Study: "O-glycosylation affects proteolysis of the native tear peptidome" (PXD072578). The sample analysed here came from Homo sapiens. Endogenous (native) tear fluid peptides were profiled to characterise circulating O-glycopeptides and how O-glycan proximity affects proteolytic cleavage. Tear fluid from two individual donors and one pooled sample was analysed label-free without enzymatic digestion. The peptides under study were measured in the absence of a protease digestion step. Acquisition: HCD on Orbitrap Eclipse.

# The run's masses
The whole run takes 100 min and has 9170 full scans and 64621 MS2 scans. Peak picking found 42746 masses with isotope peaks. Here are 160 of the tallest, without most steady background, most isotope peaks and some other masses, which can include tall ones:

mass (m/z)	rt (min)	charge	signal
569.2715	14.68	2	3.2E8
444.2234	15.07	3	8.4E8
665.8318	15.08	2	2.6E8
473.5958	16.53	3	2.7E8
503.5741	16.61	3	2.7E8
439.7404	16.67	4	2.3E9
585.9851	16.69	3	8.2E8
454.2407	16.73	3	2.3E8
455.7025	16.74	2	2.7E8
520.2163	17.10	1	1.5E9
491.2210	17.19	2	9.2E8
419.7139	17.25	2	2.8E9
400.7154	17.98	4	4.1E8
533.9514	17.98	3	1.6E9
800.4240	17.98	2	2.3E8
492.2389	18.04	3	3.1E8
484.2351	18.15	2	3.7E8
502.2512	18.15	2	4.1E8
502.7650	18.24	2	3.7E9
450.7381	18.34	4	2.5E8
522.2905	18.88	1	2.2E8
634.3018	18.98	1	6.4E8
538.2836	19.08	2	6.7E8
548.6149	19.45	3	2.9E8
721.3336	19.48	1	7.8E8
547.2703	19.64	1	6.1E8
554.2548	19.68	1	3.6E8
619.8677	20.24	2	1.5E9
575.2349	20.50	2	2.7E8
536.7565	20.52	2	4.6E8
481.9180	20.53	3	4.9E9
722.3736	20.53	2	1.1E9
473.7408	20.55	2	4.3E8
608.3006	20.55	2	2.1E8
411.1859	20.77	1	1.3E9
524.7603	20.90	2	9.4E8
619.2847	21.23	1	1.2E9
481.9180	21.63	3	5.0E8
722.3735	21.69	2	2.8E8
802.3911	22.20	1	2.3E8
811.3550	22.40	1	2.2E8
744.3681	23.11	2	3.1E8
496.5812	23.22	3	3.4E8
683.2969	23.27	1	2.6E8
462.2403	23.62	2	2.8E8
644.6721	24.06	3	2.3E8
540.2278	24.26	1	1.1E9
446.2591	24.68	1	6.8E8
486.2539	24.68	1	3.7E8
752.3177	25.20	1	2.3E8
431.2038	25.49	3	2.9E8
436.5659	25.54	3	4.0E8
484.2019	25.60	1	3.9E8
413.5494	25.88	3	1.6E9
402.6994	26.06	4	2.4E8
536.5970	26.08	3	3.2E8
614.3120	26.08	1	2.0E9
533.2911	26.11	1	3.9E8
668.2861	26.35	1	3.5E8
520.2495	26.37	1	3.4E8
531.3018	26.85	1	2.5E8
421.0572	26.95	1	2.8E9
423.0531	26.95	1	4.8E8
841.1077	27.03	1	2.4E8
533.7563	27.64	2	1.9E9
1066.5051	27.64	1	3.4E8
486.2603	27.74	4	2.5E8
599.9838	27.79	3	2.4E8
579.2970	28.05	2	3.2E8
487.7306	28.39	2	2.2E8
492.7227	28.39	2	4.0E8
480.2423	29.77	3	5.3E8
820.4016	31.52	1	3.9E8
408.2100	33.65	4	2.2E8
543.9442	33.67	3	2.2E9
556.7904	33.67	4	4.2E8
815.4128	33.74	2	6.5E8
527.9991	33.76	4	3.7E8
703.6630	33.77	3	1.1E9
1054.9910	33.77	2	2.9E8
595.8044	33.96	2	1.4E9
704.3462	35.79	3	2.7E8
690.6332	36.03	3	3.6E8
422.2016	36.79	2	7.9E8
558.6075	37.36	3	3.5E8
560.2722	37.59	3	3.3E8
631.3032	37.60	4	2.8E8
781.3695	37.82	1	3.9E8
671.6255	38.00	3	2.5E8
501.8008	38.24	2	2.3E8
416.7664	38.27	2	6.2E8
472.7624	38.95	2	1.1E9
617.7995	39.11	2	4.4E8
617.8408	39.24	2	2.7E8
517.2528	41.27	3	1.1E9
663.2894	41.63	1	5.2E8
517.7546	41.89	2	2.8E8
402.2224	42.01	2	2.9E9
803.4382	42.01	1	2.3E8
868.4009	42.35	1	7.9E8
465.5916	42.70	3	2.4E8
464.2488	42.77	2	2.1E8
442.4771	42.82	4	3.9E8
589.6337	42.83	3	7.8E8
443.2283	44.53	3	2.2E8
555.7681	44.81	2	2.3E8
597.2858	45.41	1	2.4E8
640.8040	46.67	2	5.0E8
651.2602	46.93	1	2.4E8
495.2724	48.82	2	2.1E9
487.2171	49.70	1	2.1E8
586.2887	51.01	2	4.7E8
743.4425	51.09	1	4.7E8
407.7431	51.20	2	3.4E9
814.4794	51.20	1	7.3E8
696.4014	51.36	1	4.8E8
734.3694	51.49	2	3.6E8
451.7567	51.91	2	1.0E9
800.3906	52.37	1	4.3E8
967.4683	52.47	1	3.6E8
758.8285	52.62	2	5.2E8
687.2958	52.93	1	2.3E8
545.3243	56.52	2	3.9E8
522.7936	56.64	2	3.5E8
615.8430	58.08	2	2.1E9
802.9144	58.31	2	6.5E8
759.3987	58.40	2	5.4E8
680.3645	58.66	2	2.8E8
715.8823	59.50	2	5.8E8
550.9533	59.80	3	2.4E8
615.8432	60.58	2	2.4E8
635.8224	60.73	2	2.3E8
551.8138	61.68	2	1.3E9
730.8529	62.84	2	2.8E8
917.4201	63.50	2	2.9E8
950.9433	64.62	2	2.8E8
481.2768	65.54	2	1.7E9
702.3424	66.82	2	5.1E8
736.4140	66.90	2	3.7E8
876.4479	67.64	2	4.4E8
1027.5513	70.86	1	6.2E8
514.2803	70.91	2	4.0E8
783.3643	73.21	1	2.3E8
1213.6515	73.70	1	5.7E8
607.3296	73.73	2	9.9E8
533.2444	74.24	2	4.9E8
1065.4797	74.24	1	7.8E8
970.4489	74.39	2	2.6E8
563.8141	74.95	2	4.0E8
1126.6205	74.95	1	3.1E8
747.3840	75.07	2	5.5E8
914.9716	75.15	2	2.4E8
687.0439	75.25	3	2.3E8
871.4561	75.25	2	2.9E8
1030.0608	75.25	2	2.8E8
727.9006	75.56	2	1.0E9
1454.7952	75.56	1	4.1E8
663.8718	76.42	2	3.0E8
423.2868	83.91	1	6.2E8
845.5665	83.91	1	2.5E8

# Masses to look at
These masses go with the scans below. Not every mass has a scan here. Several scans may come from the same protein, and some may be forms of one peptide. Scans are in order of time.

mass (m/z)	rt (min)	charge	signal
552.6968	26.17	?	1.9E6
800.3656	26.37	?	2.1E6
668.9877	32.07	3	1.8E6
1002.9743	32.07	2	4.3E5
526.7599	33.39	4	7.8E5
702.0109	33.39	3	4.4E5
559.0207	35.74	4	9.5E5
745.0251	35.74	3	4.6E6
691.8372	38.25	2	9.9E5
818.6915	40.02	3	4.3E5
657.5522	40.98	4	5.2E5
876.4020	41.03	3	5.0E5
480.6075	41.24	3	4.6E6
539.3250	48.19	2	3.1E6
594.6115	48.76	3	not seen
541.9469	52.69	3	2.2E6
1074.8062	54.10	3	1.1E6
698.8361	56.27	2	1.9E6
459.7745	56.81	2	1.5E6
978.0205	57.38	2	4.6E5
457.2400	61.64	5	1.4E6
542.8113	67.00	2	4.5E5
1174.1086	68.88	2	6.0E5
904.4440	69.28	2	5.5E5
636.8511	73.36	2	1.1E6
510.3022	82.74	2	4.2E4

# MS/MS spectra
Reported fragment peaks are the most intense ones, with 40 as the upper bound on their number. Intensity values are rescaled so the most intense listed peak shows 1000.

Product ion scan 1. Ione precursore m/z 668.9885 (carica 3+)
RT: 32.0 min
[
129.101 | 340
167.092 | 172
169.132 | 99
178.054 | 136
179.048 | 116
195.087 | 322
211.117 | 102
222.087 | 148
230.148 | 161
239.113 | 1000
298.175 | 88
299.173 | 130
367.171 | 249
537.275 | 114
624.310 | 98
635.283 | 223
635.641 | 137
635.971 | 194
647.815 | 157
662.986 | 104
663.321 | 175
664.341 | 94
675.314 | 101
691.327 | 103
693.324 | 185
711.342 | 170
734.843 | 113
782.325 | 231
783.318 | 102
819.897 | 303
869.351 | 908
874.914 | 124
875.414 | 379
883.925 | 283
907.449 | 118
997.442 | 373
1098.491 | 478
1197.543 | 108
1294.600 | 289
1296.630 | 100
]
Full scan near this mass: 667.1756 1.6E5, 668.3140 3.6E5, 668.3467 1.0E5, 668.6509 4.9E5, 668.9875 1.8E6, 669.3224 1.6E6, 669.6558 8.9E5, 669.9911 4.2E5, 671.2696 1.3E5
Ions assigned: 179.05 -> y1, 211.12 -> a2, 230.15 -> int(TK), 239.11 -> b2, 298.18 -> int(PVT), 367.17 -> b3, 537.28 -> b5, 624.31 -> b6, 647.82 -> y11(2+), 662.99 -> prec-18(3+), 663.32 -> prec-17(3+), 691.33 -> y12(2+), 693.32 -> b7-18, 711.34 -> b7, 734.84 -> y13(2+), 782.33 -> y6, 819.90 -> y15(2+), 869.35 -> y7, 874.91 -> y16-18(2+), 875.41 -> y16-17(2+), 883.93 -> y16(2+), 907.45 -> b9, 997.44 -> y8, 1098.49 -> y9, 1294.60 -> y11
ID: THQGLSSPVTKSFNRGEC(cam) (0.99)

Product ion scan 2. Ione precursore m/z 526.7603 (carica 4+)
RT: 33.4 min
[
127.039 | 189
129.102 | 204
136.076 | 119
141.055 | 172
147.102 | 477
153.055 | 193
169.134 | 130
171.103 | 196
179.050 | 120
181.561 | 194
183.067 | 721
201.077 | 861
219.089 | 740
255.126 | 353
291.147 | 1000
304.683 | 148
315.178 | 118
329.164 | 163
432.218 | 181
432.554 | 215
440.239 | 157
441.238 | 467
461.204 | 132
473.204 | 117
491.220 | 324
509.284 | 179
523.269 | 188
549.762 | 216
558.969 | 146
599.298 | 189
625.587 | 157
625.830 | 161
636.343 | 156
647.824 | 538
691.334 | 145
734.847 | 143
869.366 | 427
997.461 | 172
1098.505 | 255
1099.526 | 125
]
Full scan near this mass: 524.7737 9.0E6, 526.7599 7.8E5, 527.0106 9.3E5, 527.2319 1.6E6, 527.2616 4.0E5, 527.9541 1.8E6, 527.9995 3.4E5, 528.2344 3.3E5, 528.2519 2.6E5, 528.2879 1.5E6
Against scan 1, the neutral mass is about 99.07 Da heavier. Recurring here: that scan's y1, y7, y8, y9, y11(2+), y12(2+) and y13(2+). Shifted by that mass: scan 1's b5 to 636.34 (b6 here).
Ions assigned: 179.05 -> y1, 432.22 -> y11(3+), 432.55 -> y11(3+) 13C, 523.27 -> b5, 549.76 -> y9(2+), 599.30 -> y10(2+), 636.34 -> b6, 647.82 -> y11(2+), 691.33 -> y12(2+), 734.85 -> y13(2+), 869.37 -> y7, 997.46 -> y8, 1098.51 -> y9
ID: VTHQGLSSPVTKSFNRGEC(cam) (0.99)

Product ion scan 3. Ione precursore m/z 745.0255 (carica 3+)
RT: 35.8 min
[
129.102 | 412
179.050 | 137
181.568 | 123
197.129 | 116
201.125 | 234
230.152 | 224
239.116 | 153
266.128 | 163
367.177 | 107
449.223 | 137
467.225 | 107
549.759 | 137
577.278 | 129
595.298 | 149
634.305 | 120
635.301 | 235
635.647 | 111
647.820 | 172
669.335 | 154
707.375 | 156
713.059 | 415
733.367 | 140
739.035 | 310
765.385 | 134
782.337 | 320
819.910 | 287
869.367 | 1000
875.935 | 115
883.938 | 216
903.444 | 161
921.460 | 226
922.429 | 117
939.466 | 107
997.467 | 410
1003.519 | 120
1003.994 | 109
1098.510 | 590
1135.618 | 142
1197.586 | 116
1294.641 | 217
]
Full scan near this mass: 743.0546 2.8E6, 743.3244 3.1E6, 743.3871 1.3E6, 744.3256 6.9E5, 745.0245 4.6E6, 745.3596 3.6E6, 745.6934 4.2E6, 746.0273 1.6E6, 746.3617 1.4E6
Compared with scan 2, this peptide measures about 129.04 Da heavier. Shared peaks include that scan's y1, y7, y8, y9, y9(2+) and y11(2+). Moved by the same mass: that scan's b6 to 765.39 (b7 here).
Ions assigned: 179.05 -> y1, 197.13 -> int(PV), 201.13 -> a2, 230.15 -> int(TK), 239.12 -> int(TH), 266.13 -> int(HQ), 367.18 -> int(THQ), 449.22 -> b4-18, 467.23 -> b4, 549.76 -> y9(2+), 577.28 -> b5-18, 595.30 -> b5, 634.31 -> b6-18, 647.82 -> y11(2+), 739.04 -> prec-18(3+), 765.39 -> b7, 782.34 -> y6, 819.91 -> y15(2+), 869.37 -> y7, 883.94 -> y16(2+), 921.46 -> b9-18, 922.43 -> b9-17, 939.47 -> b9, 997.47 -> y8, 1098.51 -> y9, 1197.59 -> y10, 1294.64 -> y11
ID: EVTHQGLSSPVTKSFNRGEC(cam) (0.99)

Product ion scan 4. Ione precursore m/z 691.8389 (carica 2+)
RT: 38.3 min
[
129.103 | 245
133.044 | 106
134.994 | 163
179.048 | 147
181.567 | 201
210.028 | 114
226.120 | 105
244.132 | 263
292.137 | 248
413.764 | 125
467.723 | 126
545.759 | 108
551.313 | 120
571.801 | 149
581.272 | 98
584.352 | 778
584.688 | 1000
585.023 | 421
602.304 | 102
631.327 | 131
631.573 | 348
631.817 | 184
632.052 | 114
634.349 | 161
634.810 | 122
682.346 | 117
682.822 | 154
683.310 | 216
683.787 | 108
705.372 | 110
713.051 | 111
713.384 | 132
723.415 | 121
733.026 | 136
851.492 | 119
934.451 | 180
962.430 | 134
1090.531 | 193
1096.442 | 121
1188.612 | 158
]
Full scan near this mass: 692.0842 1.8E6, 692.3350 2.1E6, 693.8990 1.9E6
Ions assigned: 133.04 -> imm(C(cam)), 179.05 -> y1, 292.14 -> y2, 584.35 -> b5, 682.82 -> prec-18(2+)
ID: KRGIEGTYADLC(cam) (0.45); or KGRLEEAYEKC(cam) (0.05)
Another sequence also explains some of the peaks.

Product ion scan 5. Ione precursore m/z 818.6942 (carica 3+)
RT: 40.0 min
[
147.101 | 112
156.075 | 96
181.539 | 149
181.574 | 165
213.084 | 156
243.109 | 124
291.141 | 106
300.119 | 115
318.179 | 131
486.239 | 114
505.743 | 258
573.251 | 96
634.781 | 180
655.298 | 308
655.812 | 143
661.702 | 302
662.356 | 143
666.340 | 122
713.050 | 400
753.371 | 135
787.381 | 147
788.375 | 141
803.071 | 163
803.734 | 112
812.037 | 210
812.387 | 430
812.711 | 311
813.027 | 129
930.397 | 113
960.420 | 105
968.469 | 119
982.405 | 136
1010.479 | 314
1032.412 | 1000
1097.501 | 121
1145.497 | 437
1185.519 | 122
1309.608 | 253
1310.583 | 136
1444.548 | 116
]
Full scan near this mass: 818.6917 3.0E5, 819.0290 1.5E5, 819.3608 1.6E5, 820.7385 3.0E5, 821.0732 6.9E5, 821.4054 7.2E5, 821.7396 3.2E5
Ions assigned: 156.08 -> y1, 213.08 -> int(PD), 243.11 -> y2, 300.12 -> int(PDS), 486.24 -> b4, 505.74 -> y10(2+), 573.25 -> b10(2+), 655.30 -> y13(2+), 813.03 -> prec-17(3+), 1010.48 -> y10, 1032.41 -> b9, 1097.50 -> y11, 1145.50 -> b10, 1309.61 -> y13
ID: SNQRPC(cam)SSDIPDSPC(cam)SGGPIVSH (0.90)

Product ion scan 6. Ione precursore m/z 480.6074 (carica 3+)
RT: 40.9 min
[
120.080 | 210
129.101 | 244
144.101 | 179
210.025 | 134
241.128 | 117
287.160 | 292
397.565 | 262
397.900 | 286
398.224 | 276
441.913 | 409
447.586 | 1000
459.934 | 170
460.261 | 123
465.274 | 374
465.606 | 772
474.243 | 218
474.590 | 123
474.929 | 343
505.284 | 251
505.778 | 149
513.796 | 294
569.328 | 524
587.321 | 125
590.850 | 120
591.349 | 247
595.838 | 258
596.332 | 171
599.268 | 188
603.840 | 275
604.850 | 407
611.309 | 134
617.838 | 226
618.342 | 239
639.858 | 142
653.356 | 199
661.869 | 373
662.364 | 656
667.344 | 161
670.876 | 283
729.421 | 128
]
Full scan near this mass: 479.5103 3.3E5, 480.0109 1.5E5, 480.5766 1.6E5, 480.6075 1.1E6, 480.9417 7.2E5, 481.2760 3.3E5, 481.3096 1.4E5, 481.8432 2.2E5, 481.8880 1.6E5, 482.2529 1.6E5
Ions assigned: 120.08 -> imm(F), 241.13 -> b2-17, 398.22 -> b6(2+), 474.93 -> prec-17(3+), 505.28 -> b8(2+), 569.33 -> b9(2+), 595.84 -> b10-18(2+), 596.33 -> b10-17(2+), 604.85 -> b10(2+), 653.36 -> b11-17(2+), 661.87 -> b11(2+)
ID: TRFFSRITKANV (0.90)

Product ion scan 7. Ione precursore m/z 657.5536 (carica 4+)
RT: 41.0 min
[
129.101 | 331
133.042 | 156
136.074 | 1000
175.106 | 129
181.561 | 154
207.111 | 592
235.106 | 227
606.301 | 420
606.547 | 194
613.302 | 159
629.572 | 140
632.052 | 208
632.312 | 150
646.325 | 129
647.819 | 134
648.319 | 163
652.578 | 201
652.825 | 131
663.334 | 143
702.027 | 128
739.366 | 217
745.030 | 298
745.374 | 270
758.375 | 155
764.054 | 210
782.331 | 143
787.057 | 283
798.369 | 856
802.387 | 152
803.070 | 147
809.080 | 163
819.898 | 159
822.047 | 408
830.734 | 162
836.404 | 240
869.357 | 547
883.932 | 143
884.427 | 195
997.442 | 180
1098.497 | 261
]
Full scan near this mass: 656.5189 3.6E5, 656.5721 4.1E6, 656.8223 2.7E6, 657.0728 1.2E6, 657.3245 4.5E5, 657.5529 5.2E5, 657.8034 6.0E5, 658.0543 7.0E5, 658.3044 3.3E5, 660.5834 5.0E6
Compared with scan 3, this peptide measures about 394.13 Da heavier. The peaks in common include scan 3's y6, y7, y9, y11(2+), y15(2+) and y16(2+).
Ions assigned: 133.04 -> imm(C(cam)), 136.07 -> imm(Y), 207.11 -> a2, 235.11 -> b2, 647.82 -> y11(2+), 648.32 -> y11(2+) 13C, 702.03 -> y19(3+), 745.03 -> y20(3+), 782.33 -> y6, 798.37 -> y21(3+), 819.90 -> y15(2+), 822.05 -> y22(3+), 869.36 -> y7, 883.93 -> y16(2+), 884.43 -> y16(2+) 13C, 997.44 -> y8, 1098.50 -> y9
ID: YAC(cam)EVTHQGLSSPVTKSFNRGEC(cam) (0.99)

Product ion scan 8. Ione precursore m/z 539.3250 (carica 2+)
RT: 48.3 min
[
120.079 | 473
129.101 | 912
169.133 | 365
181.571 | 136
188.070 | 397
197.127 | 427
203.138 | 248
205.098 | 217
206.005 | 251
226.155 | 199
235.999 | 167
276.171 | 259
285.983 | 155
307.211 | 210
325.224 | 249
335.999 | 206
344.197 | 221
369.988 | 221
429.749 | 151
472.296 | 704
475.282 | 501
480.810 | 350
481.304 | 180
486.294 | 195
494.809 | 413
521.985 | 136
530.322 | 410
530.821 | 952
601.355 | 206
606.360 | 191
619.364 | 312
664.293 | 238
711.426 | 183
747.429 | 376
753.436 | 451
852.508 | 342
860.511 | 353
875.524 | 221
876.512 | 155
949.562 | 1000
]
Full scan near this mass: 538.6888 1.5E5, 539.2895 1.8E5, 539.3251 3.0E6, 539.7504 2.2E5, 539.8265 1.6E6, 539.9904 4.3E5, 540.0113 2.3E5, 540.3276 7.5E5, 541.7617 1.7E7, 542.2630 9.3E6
Ions assigned: none made
ID: none found

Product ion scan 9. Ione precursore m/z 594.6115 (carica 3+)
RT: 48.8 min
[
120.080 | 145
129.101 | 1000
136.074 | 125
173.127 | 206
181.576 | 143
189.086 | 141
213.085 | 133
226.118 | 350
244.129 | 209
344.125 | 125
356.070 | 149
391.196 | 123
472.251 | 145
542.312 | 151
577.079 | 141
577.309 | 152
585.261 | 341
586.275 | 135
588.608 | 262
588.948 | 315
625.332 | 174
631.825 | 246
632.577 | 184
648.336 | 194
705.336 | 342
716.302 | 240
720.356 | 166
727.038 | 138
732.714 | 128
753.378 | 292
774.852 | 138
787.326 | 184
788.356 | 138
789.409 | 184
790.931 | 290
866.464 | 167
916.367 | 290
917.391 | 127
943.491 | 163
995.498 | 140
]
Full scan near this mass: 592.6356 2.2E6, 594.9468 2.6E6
Ions assigned: 120.08 -> imm(F), 391.20 -> int(KFD), 585.26 -> b5, 588.61 -> prec-18(3+), 588.95 -> prec-17(3+), 705.34 -> y12(2+), 716.30 -> b6, 753.38 -> y6, 774.85 -> b13(2+), 787.33 -> b7, 866.46 -> y7, 916.37 -> b8, 995.50 -> y8
ID: (ac)-SDKPDMAEIEKFDKS (0.99)

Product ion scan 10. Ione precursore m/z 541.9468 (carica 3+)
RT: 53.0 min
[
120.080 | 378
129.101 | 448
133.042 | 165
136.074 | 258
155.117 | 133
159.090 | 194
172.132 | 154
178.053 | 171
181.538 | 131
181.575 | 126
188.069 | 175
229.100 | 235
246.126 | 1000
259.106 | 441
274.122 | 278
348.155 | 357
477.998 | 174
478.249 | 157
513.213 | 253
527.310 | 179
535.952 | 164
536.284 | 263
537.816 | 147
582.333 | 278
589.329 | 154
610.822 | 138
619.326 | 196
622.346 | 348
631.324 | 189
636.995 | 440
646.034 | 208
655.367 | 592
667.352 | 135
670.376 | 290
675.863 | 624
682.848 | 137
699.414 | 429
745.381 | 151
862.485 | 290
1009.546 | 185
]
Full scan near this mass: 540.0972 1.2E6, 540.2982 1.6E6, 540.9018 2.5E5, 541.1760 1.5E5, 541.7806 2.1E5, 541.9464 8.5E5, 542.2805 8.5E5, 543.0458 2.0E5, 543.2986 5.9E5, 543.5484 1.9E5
Ions assigned: 120.08 -> imm(F), 133.04 -> a1, 136.07 -> imm(Y), 246.13 -> a2, 274.12 -> b2, 535.95 -> prec-18(3+), 536.28 -> prec-18(3+) 13C, 582.33 -> int(PREAK), 619.33 -> y10(2+), 667.35 -> y11-17(2+), 675.86 -> y11(2+), 699.41 -> y6, 862.49 -> y7, 1009.55 -> y8
ID: C(cam)LLNNFYPREAKV (0.90)

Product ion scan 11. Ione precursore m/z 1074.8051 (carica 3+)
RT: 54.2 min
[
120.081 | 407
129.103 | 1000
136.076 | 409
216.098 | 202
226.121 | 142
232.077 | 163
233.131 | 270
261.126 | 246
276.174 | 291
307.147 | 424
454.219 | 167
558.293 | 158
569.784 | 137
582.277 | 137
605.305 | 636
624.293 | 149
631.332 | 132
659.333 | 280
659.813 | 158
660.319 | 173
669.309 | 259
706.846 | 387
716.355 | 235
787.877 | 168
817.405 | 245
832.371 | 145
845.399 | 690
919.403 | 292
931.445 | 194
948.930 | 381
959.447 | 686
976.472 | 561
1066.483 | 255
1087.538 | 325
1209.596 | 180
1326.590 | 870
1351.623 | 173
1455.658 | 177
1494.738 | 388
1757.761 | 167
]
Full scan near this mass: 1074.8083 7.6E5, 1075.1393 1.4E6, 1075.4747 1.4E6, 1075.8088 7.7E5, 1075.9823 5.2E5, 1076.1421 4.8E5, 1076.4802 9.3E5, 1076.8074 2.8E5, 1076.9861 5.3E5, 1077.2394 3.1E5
Ions assigned: none made
ID: no peptide assigned

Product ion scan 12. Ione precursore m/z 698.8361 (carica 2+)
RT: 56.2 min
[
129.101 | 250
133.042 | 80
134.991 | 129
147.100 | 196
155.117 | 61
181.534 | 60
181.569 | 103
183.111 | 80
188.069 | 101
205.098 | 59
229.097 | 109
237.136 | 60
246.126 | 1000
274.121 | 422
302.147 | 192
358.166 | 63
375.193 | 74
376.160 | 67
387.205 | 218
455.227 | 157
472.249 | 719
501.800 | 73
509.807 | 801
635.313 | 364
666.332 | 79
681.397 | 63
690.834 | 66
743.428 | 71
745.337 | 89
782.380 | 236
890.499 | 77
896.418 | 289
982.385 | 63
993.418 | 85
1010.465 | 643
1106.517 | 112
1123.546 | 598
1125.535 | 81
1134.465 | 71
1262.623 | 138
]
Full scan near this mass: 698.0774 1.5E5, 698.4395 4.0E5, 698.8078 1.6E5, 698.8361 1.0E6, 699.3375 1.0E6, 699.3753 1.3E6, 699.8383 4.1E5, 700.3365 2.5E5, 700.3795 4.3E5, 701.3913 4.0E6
Compared with scan 10, this peptide measures about 227.16 Da lighter. Shared peaks include that scan's b2. Shifted by that mass: scan 10's y6 to 472.25 (y4 here), y7 to 635.31 (y5 here), y8 to 782.38 (y6 here).
Ions assigned: 133.04 -> a1, 246.13 -> a2, 274.12 -> b2, 358.17 -> y3-17, 375.19 -> y3, 376.16 -> int(NNF), 387.21 -> b3, 455.23 -> y4-17, 472.25 -> y4, 635.31 -> y5, 745.34 -> b6-17, 782.38 -> y6, 896.42 -> y7, 1010.47 -> y8, 1106.52 -> y9-17, 1123.55 -> y9
ID: C(cam)LLNNFYPREA (0.99)

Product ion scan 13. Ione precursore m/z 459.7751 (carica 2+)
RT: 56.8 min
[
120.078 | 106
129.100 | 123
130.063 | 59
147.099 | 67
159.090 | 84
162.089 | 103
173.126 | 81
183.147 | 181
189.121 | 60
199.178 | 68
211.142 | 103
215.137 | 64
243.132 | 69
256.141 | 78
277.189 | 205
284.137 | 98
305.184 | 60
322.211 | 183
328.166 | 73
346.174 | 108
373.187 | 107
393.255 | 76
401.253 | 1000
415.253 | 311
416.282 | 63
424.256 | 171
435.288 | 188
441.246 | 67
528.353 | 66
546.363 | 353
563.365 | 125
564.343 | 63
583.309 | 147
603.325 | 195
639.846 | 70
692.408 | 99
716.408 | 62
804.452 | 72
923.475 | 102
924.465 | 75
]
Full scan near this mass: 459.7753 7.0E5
Ions assigned: none made
ID: unassigned

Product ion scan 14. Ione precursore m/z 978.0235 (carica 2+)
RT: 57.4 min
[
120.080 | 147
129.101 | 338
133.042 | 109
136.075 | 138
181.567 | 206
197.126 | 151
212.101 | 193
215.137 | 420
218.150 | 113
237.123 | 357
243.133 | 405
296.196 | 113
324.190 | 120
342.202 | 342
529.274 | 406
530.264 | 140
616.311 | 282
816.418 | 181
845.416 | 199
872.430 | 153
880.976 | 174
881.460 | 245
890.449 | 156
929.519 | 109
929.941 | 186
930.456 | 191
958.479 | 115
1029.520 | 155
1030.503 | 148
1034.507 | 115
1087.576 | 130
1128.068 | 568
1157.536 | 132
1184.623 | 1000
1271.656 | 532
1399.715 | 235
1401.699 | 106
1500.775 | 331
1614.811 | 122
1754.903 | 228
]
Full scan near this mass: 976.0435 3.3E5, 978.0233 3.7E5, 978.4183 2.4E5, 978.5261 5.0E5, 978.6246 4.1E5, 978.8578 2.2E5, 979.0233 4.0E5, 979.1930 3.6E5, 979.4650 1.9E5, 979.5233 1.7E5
Ions assigned: 215.14 -> a2, 243.13 -> b2, 324.19 -> b3-18, 342.20 -> b3, 529.27 -> y5, 616.31 -> y6, 816.42 -> y8, 929.52 -> y9, 1087.58 -> y11, 1184.62 -> y12, 1271.66 -> y13, 1399.72 -> y14, 1500.78 -> y15
ID: EIVLTQSPGTLSLSPGERA (0.99)

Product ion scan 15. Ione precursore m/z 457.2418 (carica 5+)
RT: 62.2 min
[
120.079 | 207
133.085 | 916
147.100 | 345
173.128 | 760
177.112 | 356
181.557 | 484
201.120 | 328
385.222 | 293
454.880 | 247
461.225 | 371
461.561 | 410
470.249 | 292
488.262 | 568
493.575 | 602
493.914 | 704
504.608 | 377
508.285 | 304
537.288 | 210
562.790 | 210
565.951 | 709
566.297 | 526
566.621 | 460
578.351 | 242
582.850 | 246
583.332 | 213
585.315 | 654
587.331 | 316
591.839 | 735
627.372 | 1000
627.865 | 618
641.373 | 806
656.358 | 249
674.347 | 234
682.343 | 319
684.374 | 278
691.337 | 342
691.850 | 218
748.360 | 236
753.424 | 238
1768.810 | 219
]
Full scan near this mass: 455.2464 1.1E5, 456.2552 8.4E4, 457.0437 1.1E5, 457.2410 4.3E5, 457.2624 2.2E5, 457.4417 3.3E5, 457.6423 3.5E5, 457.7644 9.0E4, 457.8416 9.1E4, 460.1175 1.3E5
Ions assigned: none made
ID: unidentified

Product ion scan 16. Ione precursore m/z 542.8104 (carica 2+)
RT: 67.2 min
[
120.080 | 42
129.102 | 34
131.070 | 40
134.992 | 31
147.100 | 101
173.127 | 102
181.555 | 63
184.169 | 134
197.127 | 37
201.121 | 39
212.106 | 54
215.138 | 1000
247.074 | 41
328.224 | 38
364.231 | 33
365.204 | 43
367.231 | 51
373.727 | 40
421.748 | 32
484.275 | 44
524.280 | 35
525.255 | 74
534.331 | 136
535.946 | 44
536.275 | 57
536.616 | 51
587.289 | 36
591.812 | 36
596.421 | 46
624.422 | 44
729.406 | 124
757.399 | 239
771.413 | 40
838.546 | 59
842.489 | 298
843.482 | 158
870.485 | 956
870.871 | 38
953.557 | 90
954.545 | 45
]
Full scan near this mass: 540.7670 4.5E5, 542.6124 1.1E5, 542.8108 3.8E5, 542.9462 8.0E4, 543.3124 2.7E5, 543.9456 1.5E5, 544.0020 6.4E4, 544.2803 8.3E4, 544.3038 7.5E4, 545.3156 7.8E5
Ions assigned: 197.13 -> y2-18, 215.14 -> y2, 247.07 -> b2, 328.22 -> y3, 484.28 -> b9(2+), 587.29 -> b5, 729.41 -> a7, 757.40 -> b7, 838.55 -> y8, 842.49 -> a8, 870.49 -> b8
ID: MDALRGLLPV (0.99)

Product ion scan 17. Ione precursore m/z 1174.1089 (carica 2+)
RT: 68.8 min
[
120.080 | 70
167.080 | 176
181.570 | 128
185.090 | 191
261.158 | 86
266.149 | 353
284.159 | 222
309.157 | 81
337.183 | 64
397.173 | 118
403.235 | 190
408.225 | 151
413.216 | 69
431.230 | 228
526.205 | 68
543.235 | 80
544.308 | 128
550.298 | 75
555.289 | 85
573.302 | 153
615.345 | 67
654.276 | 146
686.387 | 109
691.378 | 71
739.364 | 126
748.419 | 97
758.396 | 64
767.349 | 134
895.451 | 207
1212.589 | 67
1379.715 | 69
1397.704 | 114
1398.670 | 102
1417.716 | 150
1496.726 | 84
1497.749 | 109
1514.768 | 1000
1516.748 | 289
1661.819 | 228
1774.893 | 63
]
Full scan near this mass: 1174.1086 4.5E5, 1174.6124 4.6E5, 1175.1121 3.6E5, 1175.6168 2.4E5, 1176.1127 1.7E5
Ions assigned: 120.08 -> imm(F), 266.15 -> int(PSV-18), 284.16 -> int(PSV), 309.16 -> b4-18, 397.17 -> int(PPSD), 408.23 -> b5-18, 431.23 -> int(PSVF), 544.31 -> int(PSVFI), 555.29 -> b6-18, 573.30 -> b6, 654.28 -> int(PPSDEQ), 686.39 -> b7, 691.38 -> int(PSVFIF), 748.42 -> y8, 1417.72 -> y14, 1497.75 -> y15-17, 1514.77 -> y15
ID: AAPSVFIFPPSDEQLKSGTASVV (0.60)

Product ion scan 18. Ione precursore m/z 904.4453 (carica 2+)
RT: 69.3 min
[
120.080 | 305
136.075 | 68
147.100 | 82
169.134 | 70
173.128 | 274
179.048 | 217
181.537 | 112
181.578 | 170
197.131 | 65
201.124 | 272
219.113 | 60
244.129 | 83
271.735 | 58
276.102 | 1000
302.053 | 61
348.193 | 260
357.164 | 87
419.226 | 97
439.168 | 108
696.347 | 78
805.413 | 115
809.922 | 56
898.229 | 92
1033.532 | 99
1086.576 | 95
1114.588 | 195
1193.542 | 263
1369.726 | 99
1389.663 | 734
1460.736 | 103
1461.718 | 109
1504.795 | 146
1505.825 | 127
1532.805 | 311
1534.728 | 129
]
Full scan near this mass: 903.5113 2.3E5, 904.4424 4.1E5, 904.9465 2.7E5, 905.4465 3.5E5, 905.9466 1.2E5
Ions assigned: 120.08 -> imm(F), 136.08 -> imm(Y), 173.13 -> a2, 179.05 -> y1, 201.12 -> b2, 219.11 -> int(FA), 276.10 -> y2, 348.19 -> b3, 419.23 -> b4, 439.17 -> y3, 805.41 -> y6, 1033.53 -> y8, 1193.54 -> y9, 1369.73 -> b12, 1389.66 -> y11, 1504.80 -> a13, 1532.81 -> b13
ID: SLFAPVC(cam)LDRPIYPC(cam) (0.99)

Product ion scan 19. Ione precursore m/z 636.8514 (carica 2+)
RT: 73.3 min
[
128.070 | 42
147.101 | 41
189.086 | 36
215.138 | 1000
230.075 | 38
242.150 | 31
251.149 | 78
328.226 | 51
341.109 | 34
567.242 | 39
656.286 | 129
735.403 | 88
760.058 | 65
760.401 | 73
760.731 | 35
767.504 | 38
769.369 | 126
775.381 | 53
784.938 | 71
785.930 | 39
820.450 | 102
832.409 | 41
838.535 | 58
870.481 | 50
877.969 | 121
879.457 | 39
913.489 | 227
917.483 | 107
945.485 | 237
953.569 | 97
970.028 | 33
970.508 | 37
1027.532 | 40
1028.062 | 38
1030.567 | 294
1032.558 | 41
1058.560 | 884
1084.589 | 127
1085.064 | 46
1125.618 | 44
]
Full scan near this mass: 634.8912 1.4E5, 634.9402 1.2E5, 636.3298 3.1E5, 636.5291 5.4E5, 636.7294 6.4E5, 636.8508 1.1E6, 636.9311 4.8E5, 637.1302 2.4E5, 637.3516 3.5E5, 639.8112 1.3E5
Compared with scan 16, the neutral mass is about 188.08 Da heavier. Recurring here: scan 16's y2, y3 and y8. Shifted by that mass: scan 16's b5 to 775.38 (b7 here), b7 to 945.49 (b9 here), b8 to 1058.56 (b10 here).
Ions assigned: 189.09 -> b2, 215.14 -> y2, 328.23 -> y3, 767.50 -> y7, 775.38 -> b7, 832.41 -> b8, 838.54 -> y8, 917.48 -> a9, 945.49 -> b9, 953.57 -> y9, 1030.57 -> a10, 1058.56 -> b10
ID: STMDALRGLLPV (0.99)

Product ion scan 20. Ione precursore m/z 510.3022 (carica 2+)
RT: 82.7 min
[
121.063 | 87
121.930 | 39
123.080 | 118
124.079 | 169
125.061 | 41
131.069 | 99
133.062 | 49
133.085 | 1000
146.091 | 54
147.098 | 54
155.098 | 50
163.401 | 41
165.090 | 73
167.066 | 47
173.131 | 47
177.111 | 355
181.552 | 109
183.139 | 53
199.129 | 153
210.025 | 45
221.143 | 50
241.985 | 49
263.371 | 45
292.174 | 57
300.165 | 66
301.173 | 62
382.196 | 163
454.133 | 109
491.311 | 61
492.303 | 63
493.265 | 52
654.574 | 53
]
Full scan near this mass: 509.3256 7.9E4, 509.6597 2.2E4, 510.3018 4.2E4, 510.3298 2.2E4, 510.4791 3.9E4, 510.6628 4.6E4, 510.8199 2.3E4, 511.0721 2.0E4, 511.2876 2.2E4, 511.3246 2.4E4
Ions assigned: none made
ID: not identified

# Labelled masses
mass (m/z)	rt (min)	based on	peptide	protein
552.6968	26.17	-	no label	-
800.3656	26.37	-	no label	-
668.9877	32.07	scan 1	THQGLSSPVTKSFNRGEC(cam)	IGKC (or a close relative)
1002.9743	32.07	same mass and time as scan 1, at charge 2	THQGLSSPVTKSFNRGEC(cam)	IGKC (or a close relative)
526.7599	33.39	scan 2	VTHQGLSSPVTKSFNRGEC(cam)	IGKC (or a close relative)
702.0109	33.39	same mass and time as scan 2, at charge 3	VTHQGLSSPVTKSFNRGEC(cam)	IGKC (or a close relative)
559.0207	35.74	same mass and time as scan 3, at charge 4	EVTHQGLSSPVTKSFNRGEC(cam)	IGKC (or a close relative)
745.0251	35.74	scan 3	EVTHQGLSSPVTKSFNRGEC(cam)	IGKC (or a close relative)
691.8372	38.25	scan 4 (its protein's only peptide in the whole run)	KRGIEGTYADLC(cam) (only a guess)	ACSL6, if the peptide is right (rests on one peptide)
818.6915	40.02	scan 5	SNQRPC(cam)SSDIPDSPC(cam)SGGPIVSH	CDSN, a contaminant
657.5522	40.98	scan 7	YAC(cam)EVTHQGLSSPVTKSFNRGEC(cam)	IGKC (or a close relative)
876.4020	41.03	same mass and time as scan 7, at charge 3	YAC(cam)EVTHQGLSSPVTKSFNRGEC(cam)	IGKC (or a close relative)
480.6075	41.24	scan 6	TRFFSRITKANV	MSLN
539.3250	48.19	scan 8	no label	-
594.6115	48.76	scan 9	(ac)-SDKPDMAEIEKFDKS	TMSB4X
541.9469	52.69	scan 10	C(cam)LLNNFYPREAKV	IGKC (or a close relative)
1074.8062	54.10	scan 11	no label	-
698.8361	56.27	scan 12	C(cam)LLNNFYPREA	IGKC (or a close relative)
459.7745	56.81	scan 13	no label	-
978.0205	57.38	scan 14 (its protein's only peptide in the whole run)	EIVLTQSPGTLSLSPGERA	IGKV3-20 (rests on one peptide)
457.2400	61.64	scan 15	no label	-
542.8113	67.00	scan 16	MDALRGLLPV	MSLN
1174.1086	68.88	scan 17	AAPSVFIFPPSDEQLKSGTASVV (uncertain)	IGKC (or a close relative), if the peptide is right
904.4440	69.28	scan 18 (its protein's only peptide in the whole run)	SLFAPVC(cam)LDRPIYPC(cam)	SFRP1 (or a close relative) (rests on one peptide)
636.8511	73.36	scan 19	STMDALRGLLPV	MSLN
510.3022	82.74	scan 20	no label	-

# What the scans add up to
- Scans 1, 2, 3, 7, 10 and 12: 6 peptides of Immunoglobulin kappa constant (IGKC, P01834). These scans cover residues 27-39 and 85-107 of its 107 residues. Each could also come from a close relative. Scan 17 may belong here too.
- Scans 6, 16 and 19: 3 peptides of Mesothelin (MSLN, Q13421). These scans cover residues 138-149 and 243-254 of its 630 residues.